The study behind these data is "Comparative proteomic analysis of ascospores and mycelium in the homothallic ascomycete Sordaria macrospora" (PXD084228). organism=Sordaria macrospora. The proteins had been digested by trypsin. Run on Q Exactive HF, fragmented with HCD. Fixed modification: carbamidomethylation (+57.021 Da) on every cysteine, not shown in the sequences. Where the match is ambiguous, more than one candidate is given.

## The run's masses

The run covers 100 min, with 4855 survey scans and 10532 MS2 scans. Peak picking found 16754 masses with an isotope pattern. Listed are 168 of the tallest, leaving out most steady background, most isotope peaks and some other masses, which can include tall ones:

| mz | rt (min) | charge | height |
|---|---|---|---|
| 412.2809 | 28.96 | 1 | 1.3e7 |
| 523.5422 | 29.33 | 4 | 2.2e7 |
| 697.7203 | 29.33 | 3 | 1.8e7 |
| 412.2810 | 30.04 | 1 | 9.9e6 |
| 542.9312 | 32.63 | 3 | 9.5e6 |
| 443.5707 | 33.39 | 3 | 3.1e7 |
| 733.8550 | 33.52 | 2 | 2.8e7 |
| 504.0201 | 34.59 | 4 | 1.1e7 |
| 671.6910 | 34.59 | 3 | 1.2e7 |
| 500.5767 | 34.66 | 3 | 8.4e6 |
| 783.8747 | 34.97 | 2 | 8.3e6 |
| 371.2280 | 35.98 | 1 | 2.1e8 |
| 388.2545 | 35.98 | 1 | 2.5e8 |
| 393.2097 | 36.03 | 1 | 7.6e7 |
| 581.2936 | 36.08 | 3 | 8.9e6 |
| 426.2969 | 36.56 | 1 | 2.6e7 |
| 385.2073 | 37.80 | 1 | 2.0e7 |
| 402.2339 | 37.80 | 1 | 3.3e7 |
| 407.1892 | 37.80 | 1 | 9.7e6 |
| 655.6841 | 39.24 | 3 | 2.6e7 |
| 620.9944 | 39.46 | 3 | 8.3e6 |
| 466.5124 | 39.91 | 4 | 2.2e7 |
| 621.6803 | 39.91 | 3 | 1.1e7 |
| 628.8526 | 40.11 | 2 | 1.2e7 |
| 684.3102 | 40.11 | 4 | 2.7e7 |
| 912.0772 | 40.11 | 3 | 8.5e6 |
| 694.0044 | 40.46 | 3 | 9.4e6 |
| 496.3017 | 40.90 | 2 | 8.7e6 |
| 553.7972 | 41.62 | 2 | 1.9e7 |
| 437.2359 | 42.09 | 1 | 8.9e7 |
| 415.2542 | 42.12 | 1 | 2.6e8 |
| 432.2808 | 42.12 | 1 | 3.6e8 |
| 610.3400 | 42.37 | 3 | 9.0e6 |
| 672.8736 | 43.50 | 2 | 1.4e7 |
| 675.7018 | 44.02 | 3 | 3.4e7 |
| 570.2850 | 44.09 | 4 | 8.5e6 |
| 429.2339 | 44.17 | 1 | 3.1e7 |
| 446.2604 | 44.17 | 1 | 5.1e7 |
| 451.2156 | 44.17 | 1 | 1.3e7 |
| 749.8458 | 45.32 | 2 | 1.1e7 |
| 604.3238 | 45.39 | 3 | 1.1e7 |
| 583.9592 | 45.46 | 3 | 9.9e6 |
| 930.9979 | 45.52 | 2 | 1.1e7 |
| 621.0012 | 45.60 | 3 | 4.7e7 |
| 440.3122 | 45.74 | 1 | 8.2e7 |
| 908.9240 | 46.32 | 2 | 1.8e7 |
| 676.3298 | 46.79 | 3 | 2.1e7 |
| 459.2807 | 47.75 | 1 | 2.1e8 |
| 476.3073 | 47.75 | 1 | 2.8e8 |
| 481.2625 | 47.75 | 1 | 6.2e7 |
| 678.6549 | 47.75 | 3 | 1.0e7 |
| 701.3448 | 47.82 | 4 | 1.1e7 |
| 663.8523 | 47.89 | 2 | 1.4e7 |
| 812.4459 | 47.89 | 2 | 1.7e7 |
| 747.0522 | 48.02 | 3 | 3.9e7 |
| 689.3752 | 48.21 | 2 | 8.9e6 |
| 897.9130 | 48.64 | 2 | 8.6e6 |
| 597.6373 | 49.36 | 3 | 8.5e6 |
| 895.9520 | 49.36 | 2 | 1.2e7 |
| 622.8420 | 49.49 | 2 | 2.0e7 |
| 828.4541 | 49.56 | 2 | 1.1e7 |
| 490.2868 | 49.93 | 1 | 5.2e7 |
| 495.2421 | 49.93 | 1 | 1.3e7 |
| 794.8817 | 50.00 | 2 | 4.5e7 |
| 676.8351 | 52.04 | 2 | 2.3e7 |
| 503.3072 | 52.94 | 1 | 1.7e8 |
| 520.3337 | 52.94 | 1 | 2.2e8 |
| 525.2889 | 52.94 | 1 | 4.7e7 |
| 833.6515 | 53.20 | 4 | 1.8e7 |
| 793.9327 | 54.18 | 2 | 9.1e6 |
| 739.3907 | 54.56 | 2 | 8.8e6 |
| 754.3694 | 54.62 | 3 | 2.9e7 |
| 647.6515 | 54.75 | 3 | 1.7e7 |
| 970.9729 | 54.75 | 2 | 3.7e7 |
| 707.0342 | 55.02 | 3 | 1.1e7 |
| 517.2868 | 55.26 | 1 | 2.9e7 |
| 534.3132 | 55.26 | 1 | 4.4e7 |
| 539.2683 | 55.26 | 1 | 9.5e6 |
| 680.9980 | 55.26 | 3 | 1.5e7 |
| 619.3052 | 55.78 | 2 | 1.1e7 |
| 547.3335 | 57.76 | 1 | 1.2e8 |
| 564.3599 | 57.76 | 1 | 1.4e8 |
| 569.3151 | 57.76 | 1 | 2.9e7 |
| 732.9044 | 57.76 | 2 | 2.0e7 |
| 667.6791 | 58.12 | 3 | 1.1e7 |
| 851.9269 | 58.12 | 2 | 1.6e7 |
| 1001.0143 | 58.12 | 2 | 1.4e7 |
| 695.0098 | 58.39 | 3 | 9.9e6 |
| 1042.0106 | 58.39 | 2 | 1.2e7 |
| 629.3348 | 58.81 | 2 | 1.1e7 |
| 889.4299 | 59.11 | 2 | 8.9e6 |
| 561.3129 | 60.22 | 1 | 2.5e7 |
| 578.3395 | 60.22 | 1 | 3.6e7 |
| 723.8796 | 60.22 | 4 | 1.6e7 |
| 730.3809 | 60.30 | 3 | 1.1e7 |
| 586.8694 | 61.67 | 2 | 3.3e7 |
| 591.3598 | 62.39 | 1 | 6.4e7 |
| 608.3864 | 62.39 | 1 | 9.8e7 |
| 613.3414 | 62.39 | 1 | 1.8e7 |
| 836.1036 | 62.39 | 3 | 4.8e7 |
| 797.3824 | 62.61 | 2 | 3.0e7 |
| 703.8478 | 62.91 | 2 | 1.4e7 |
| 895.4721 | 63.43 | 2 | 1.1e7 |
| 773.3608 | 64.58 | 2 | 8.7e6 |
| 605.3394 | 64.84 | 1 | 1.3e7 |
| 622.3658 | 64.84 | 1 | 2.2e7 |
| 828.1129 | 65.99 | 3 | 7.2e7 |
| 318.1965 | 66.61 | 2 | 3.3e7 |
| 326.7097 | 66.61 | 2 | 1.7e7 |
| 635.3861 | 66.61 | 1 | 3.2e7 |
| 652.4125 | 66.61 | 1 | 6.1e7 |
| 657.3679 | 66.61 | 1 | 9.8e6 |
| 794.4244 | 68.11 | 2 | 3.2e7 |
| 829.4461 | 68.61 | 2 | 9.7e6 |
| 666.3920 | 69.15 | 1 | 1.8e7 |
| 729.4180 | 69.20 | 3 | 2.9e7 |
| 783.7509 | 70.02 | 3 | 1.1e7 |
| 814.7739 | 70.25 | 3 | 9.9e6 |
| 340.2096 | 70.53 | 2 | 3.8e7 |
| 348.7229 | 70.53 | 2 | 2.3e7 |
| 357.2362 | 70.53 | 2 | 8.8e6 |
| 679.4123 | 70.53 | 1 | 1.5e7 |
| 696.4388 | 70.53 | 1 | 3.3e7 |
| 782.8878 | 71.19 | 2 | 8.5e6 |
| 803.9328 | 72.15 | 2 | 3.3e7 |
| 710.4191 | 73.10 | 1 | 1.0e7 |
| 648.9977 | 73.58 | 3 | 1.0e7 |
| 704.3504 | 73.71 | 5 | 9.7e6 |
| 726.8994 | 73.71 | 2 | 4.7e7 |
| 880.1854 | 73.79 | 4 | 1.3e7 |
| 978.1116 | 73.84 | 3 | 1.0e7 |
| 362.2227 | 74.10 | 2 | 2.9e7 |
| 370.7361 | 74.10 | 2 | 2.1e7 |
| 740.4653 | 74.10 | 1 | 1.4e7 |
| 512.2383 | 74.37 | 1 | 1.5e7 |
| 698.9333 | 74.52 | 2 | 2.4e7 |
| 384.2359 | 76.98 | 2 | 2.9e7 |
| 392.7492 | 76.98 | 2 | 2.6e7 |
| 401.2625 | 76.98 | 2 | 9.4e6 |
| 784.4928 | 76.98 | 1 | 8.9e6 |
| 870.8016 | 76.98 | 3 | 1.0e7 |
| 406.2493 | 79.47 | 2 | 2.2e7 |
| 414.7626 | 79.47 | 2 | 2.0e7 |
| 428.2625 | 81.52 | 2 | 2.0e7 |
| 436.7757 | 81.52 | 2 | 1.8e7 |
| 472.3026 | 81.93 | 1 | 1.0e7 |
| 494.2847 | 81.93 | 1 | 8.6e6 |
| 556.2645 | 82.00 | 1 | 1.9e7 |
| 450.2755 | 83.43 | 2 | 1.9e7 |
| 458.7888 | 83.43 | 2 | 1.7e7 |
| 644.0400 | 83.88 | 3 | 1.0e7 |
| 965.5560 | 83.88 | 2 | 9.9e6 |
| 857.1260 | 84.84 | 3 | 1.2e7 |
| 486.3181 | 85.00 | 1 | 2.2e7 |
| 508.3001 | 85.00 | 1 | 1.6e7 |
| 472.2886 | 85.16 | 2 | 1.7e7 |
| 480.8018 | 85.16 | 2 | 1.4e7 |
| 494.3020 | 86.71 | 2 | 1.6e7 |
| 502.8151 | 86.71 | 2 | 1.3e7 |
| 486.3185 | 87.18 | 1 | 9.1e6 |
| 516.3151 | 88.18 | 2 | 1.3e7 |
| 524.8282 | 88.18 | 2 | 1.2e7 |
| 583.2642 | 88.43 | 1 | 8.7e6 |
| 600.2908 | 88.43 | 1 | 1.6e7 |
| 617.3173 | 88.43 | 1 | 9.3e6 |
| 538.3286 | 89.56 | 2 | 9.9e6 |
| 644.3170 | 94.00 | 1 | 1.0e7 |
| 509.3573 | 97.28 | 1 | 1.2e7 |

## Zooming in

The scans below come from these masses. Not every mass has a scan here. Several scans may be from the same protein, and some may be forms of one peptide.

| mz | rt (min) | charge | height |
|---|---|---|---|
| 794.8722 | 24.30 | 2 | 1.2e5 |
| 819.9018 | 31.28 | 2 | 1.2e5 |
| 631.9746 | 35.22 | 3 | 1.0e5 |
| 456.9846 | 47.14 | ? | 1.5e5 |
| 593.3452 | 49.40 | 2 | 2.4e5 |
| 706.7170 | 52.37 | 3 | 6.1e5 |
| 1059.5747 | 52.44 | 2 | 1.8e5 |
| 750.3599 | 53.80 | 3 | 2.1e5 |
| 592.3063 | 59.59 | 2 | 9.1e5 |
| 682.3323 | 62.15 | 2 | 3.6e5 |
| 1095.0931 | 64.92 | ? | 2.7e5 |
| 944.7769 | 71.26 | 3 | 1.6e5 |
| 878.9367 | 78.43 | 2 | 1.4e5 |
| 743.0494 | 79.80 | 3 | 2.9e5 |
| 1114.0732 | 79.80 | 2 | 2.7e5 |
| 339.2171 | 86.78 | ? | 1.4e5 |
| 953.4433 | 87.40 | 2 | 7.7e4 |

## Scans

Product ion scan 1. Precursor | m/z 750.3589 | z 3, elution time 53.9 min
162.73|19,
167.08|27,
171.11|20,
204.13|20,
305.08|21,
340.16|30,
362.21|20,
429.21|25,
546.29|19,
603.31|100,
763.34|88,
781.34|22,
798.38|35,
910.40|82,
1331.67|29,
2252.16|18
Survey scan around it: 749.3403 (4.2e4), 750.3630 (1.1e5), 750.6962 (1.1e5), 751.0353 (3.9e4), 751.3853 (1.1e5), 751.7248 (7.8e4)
Match: SGLSNPNQPPSFLFCGPSGTGK
Reliability: strong, 90%
Also possible: none
Annotation: 171.11: int GL | 204.13: y2 | 340.16: int PNQ | 362.21: y4 | 546.29: y6 | 603.31: y7 | 763.34: y8 | 781.34: b8-NH3 | 798.38: b8 | 910.40: y9

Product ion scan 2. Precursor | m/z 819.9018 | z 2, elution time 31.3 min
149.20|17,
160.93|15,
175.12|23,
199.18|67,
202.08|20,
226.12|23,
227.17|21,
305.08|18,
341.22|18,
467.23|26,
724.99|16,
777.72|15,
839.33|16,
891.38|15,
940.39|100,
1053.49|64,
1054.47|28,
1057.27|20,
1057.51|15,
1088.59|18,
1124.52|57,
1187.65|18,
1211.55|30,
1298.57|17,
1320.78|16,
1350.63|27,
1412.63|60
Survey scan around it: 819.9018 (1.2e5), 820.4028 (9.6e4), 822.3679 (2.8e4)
Match: LLNSSAITQEDYER
Reliability: very strong, 99%
Also possible: none
Annotation: 175.12: y1 | 199.18: a2 | 202.08: int NS | 227.17: b2 | 341.22: b3 | 467.23: y3 | 940.39: y7 | 1053.49: y8 | 1124.52: y9 | 1211.55: y10 | 1298.57: y11 | 1412.63: y12

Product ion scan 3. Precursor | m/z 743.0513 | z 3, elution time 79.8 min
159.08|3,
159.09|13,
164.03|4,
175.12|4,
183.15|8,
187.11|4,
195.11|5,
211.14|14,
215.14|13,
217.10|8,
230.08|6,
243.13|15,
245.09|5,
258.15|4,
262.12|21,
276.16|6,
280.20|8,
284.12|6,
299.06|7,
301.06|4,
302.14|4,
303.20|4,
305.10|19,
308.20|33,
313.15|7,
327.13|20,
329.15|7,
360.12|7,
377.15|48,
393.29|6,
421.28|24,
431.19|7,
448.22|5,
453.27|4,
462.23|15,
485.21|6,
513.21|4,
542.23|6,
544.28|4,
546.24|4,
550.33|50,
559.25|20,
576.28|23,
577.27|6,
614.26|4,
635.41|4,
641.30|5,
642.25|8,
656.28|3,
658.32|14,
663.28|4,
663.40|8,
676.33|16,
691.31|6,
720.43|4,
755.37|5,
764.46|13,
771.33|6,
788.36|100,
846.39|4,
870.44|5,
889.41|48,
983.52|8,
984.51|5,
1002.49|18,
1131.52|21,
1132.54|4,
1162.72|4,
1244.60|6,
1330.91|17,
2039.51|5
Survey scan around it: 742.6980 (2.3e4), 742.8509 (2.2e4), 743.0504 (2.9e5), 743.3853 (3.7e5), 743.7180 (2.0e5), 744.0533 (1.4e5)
Match: FNDVSIPPLIELTPDNWEK
Reliability: very strong, 99%
Also possible: none
Annotation: 159.09: W immonium | 183.15: int IP-CO | 187.11: int VS | 195.11: int PP | 211.14: int IP | 215.14: int LT | 230.08: int ND | 243.13: int IE | 245.09: b2-NH3 | 258.15: y2-H2O | 262.12: b2 | 276.16: y2 | 284.12: int DVS-H2O | 302.14: int DVS | 308.20: int IPP | 327.13: int PDN | 329.15: int NDV | 360.12: b3-NH3 | 377.15: b3 | 421.28: int IPPL | 453.27: int PLIE | 462.23: y3 | 513.21: int PDNW | 550.33: int PPLIE | 559.25: y4-NH3 | 576.28: y4 | 642.25: int PDNWE | 658.32: b6-H2O | 663.40: int PPLIEL | 676.33: b6 | 691.31: y5 | 755.37: b7-H2O | 771.33: y6-NH3 | 788.36: y6 | 870.44: b8 | 889.41: y7 | 983.52: b9 | 1002.49: y8 | 1131.52: y9

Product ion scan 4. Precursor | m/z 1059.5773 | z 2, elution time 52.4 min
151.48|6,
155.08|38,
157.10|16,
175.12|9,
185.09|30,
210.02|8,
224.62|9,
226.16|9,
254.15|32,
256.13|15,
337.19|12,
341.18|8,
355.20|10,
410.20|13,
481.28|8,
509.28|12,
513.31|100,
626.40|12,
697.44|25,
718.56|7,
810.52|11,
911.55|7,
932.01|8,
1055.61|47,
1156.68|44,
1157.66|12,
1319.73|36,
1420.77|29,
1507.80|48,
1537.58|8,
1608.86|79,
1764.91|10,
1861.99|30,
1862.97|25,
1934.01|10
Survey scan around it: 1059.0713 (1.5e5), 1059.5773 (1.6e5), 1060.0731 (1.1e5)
Match: SPAPGVTSTYTGSTIALPIQR isolated at M+1
Reliability: very strong, 99%
Also possible: none
Annotation: 155.08: int PG | 157.10: a2 | 175.12: y1 | 185.09: b2 | 254.15: int PGV | 256.13: b3 | 355.20: int PGVT | 410.20: b5 | 481.28: a6 | 509.28: b6 | 513.31: y4 | 626.40: y5 | 697.44: y6 | 810.52: y7 | 911.55: y8 | 1055.61: y10 | 1156.68: y11 | 1319.73: y12 | 1420.77: y13 | 1507.80: y14 | 1608.86: y15 | 1764.91: y17 | 1861.99: y18

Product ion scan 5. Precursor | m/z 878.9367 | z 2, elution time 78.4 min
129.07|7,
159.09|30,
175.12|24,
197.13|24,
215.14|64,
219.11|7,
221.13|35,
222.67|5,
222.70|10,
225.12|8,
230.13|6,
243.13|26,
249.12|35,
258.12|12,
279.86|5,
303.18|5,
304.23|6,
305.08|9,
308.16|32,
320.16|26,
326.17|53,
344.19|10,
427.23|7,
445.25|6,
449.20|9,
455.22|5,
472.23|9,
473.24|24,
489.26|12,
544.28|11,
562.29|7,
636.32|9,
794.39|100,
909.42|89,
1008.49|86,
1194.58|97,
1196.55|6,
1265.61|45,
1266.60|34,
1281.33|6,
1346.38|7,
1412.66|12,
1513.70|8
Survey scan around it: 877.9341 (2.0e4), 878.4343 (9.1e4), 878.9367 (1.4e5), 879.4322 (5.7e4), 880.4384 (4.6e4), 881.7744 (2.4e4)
Match: EITFAWVDGTFWQR isolated at M+1
Reliability: very strong, 99%
Also possible: none
Annotation: 159.09: W immonium | 175.12: y1 | 215.14: a2 | 219.11: int FA | 221.13: int TF-CO | 225.12: b2-H2O | 230.13: int AW-CO | 243.13: b2 | 249.12: int TF | 258.12: int AW | 303.18: y2 | 320.16: int TFA | 326.17: b3-H2O | 344.19: b3 | 455.22: y7++ | 472.23: y3-NH3 | 473.24: b4-H2O | 489.26: y3 | 544.28: b5-H2O | 562.29: b5 | 636.32: y4 | 794.39: y6 | 909.42: y7 | 1008.49: y8 | 1194.58: y9 | 1265.61: y10 | 1412.66: y11 | 1513.70: y12

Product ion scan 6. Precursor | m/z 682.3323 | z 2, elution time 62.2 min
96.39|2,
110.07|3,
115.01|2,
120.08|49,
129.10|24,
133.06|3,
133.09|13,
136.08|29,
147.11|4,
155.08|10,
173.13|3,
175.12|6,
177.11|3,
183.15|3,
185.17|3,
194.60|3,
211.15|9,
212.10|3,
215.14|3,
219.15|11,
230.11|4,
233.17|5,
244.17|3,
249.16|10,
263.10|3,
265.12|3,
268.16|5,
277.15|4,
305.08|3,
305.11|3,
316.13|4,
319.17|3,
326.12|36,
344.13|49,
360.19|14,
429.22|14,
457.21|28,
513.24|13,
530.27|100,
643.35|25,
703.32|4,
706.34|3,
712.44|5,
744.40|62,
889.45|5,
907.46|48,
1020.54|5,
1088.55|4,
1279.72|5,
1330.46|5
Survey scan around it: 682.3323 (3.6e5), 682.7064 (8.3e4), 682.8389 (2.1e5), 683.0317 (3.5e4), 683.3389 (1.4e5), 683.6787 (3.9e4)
Match: unidentified

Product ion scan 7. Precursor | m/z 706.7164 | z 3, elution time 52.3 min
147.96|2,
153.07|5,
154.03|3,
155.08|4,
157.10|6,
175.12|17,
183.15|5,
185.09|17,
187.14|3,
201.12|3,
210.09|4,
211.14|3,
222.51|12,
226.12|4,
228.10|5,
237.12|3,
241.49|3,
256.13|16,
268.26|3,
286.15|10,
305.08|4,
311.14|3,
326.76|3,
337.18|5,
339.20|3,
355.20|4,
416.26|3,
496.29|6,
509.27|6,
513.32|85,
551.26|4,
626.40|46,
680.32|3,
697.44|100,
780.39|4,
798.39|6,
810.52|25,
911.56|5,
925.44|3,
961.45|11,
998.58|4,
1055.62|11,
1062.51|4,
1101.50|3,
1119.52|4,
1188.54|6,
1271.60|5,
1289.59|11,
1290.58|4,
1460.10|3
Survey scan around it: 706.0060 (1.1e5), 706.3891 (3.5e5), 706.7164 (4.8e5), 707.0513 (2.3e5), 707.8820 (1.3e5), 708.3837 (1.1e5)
Match: SPAPGVTSTYTGSTIALPIQR isolated at M+1
Reliability: very strong, 99%
Also possible: none
Annotation: 155.08: int PG | 157.10: a2 | 175.12: y1 | 183.15: int LP-CO | 185.09: b2 | 201.12: int VT | 211.14: int LP | 226.12: int APG | 256.13: b3 | 286.15: y2-NH3 | 339.20: int PIQ | 355.20: int PGVT | 416.26: y3 | 496.29: y4-NH3 | 509.27: b6 | 513.32: y4 | 626.40: y5 | 697.44: y6 | 780.39: b9-H2O | 798.39: b9 | 810.52: y7 | 911.56: y8 | 961.45: b10 | 998.58: y9 | 1055.62: y10 | 1062.51: b11 | 1101.50: b12-H2O | 1119.52: b12 | 1188.54: b13-H2O | 1289.59: b14-H2O

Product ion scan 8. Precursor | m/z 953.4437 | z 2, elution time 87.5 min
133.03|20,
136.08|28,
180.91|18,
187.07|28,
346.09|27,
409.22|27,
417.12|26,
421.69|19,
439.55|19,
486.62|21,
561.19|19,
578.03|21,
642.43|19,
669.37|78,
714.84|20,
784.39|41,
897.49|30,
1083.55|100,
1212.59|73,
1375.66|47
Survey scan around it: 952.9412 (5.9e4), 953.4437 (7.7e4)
Match: ADDDLYEWIDFIYAR isolated at M+1
Reliability: very strong, 99%
Also possible: none
Annotation: 136.08: Y immonium | 187.07: b2 | 346.09: int DDD | 409.22: y3 | 417.12: b4 | 669.37: y5 | 784.39: y6 | 897.49: y7 | 1083.55: y8 | 1212.59: y9 | 1375.66: y10

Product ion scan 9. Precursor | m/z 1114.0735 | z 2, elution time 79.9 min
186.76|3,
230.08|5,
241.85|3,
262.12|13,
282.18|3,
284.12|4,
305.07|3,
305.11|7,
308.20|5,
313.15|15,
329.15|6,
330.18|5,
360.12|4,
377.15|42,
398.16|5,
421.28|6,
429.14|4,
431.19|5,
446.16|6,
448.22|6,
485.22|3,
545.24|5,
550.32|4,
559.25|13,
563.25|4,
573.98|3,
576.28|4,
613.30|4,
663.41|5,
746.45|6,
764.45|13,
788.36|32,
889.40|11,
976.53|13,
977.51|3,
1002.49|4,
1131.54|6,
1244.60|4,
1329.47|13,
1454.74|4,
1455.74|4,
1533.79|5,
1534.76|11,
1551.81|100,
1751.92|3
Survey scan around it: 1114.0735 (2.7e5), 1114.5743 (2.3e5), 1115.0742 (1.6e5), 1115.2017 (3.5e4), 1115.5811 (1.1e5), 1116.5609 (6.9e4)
The same neutral mass as scan 3, at another charge and at about the same time. Shared peaks include scan 3's b2, b3, y4, y6, y7, y8 and y9.
Match: FNDVSIPPLIELTPDNWEK
Reliability: very strong, 99%
Also possible: none
Annotation: 230.08: int ND | 262.12: b2 | 308.20: int IPP | 329.15: int NDV | 360.12: b3-NH3 | 377.15: b3 | 421.28: int IPPL | 545.24: b5-H2O | 550.32: int PPLIE | 559.25: y4-NH3 | 563.25: b5 | 576.28: y4 | 663.41: int PPLIEL | 788.36: y6 | 889.40: y7 | 1002.49: y8 | 1131.54: y9 | 1244.60: y10 | 1454.74: y12 | 1455.74: y12 13C | 1533.79: y13-H2O | 1534.76: y13-NH3 | 1551.81: y13 | 1751.92: y15

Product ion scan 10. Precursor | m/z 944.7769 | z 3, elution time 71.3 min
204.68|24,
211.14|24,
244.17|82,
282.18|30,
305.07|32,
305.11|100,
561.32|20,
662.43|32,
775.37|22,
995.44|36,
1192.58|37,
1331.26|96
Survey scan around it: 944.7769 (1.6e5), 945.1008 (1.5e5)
Match: PLAPIGLGDDQDPDGFQTGYSEWEPK
Reliability: strong, 90%
Also possible: none
Annotation: 211.14: b2 | 244.17: y2 | 282.18: b3 | 662.43: b7 | 775.37: y6 | 995.44: y8 | 1192.58: b12

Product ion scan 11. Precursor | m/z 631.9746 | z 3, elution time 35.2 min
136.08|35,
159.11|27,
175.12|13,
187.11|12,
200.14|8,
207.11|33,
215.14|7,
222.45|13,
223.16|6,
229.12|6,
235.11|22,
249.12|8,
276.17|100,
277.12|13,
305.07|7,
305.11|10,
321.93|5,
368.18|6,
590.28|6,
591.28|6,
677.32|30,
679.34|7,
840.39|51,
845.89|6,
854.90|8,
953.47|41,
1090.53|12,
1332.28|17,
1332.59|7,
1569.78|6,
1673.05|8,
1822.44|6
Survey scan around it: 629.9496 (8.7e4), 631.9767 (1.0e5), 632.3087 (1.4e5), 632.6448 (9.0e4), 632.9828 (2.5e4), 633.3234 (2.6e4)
Match: VSFELNNHLYSAQDTR
Reliability: very strong, 99%
Also possible: none
Annotation: 136.08: Y immonium | 159.11: a2 | 175.12: y1 | 187.11: b2 | 207.11: int SF-CO | 235.11: int SF | 249.12: int FE-CO | 276.17: y2 | 277.12: int FE | 590.28: y5 | 677.32: y6 | 679.34: b12-H2O++ | 840.39: y7 | 845.89: y14-NH3++ | 953.47: y8 | 1090.53: y9

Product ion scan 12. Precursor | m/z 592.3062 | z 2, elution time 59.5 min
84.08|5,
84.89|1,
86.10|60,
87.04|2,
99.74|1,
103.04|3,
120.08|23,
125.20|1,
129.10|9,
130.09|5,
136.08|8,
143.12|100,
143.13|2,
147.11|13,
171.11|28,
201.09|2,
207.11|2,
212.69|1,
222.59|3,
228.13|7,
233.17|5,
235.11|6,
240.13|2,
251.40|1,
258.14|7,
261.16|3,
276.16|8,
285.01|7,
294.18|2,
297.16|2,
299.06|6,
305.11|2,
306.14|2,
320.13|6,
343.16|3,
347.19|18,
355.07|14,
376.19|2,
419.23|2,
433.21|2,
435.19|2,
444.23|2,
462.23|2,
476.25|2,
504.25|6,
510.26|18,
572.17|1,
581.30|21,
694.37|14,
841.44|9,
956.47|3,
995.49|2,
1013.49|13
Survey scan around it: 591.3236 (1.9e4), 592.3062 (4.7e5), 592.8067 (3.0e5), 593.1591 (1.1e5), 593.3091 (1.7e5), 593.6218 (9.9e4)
Match: GLGDFLAYAEK
Reliability: very strong, 99%
Also possible: none
Annotation: 84.08: K-NH3 immonium | 86.10: L/I immonium | 120.08: F immonium | 129.10: y1-H2O | 130.09: y1-NH3 | 136.08: Y immonium | 143.12: a2 | 147.11: y1 | 171.11: b2 | 201.09: int AE | 207.11: int AY-CO | 228.13: b3 | 233.17: int FL-CO | 235.11: int AY | 258.14: y2-H2O | 261.16: int FL | 276.16: y2 | 306.14: int AYA | 320.13: int GDF | 343.16: b4 | 347.19: y3 | 376.19: int DFL | 419.23: int LAYA | 433.21: int LGDF | 435.19: int AYAE | 510.26: y4 | 581.30: y5 | 694.37: y6 | 841.44: y7 | 956.47: y8 | 995.49: y9-H2O | 1013.49: y9

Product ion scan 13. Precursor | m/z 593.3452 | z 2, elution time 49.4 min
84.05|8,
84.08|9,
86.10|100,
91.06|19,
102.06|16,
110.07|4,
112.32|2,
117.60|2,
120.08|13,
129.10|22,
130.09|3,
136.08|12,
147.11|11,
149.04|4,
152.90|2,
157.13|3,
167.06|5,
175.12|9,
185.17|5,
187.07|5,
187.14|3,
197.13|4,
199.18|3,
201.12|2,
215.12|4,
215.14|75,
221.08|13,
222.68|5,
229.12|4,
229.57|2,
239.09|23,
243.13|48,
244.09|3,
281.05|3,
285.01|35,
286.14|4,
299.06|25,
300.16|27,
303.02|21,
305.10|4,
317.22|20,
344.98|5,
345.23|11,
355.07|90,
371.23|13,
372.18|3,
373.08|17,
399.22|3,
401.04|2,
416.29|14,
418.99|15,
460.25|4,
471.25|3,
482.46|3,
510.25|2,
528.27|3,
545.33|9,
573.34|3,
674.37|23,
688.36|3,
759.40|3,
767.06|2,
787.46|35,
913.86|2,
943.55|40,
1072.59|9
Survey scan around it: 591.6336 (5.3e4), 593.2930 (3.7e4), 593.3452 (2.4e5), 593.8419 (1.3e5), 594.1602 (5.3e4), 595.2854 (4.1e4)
Match: LEGVLEEVGLK
Reliability: strong, 90%
Also possible: none
Annotation: 84.05: E-H2O immonium | 84.08: K-NH3 immonium | 86.10: L/I immonium | 102.06: E immonium | 129.10: y1-H2O | 130.09: y1-NH3 | 147.11: y1 | 187.07: int EG | 201.12: int EV-CO | 215.14: a2 | 229.12: int EV | 243.13: b2 | 286.14: int EGV | 300.16: b3 | 317.22: y3 | 371.23: a4 | 372.18: int LEE | 399.22: b4 | 416.29: y4 | 545.33: y5 | 674.37: y6 | 787.46: y7 | 943.55: y9 | 1072.59: y10

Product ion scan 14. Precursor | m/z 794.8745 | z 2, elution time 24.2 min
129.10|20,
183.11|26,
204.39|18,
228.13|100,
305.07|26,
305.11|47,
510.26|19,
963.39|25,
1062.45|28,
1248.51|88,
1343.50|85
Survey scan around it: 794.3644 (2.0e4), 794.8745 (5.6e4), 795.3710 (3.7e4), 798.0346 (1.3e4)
Match: LNIGEVNCEQEQR
Reliability: strong, 90%
Also possible: none
Annotation: 228.13: b2 | 510.26: b5-NH3 | 963.39: y7 | 1062.45: y8 | 1248.51: y10

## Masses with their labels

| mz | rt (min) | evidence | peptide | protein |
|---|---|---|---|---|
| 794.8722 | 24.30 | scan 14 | LNIGEVNCEQEQR | Thioredoxin domain-containing protein (A0A8S8ZHF7) |
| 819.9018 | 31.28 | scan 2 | LLNSSAITQEDYER | non-specific serine/threonine protein kinase (A0A8S8ZHF6) |
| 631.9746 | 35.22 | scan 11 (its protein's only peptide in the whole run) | VSFELNNHLYSAQDTR | DUF7624 domain-containing protein (A0A8S8ZPN6) (rests on one peptide) |
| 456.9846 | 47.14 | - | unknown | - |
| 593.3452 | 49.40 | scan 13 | LEGVLEEVGLK | Sulfite reductase [NADPH] subunit beta (A0A8S8ZTY8) |
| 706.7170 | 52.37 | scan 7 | SPAPGVTSTYTGSTIALPIQR isolated at M+1 | non-specific serine/threonine protein kinase (A0A8S8ZHF6) |
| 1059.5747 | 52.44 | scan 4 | SPAPGVTSTYTGSTIALPIQR isolated at M+1 | non-specific serine/threonine protein kinase (A0A8S8ZHF6) |
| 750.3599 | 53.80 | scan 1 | SGLSNPNQPPSFLFCGPSGTGK | Clp R domain-containing protein (A0A8S8ZQW4) |
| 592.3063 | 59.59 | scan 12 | GLGDFLAYAEK | Thioredoxin domain-containing protein (A0A8S8ZHF7) |
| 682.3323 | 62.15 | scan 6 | unknown | - |
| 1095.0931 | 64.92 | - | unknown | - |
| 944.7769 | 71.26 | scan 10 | PLAPIGLGDDQDPDGFQTGYSEWEPK | Sulfite reductase [NADPH] subunit beta (A0A8S8ZTY8) |
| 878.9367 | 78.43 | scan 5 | EITFAWVDGTFWQR isolated at M+1 | Thioredoxin domain-containing protein (A0A8S8ZHF7) |
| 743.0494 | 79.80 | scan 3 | FNDVSIPPLIELTPDNWEK | Thioredoxin domain-containing protein (A0A8S8ZHF7) |
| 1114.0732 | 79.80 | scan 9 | FNDVSIPPLIELTPDNWEK | Thioredoxin domain-containing protein (A0A8S8ZHF7) |
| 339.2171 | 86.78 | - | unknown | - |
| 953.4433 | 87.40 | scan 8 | ADDDLYEWIDFIYAR isolated at M+1 | non-specific serine/threonine protein kinase (A0A8S8ZHF6) |

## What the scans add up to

- Scans 2, 4, 7 and 8: 3 peptides of non-specific serine/threonine protein kinase (SMACR_08843, A0A8S8ZHF6). These scans cover residues 55-75, 179-193 and 231-244 of its 834 residues.
- Scans 3, 5, 9, 12 and 14: 4 peptides of Thioredoxin domain-containing protein (SMACR_01003, A0A8S8ZHF7). These scans cover residues 35-53, 370-382, 411-421 and 630-643 of its 793 residues.
- Scans 10 and 13: 2 peptides of Sulfite reductase [NADPH] subunit beta (SMACR_07163, A0A8S8ZTY8). These scans cover residues 922-947 and 1418-1428 of its 1539 residues.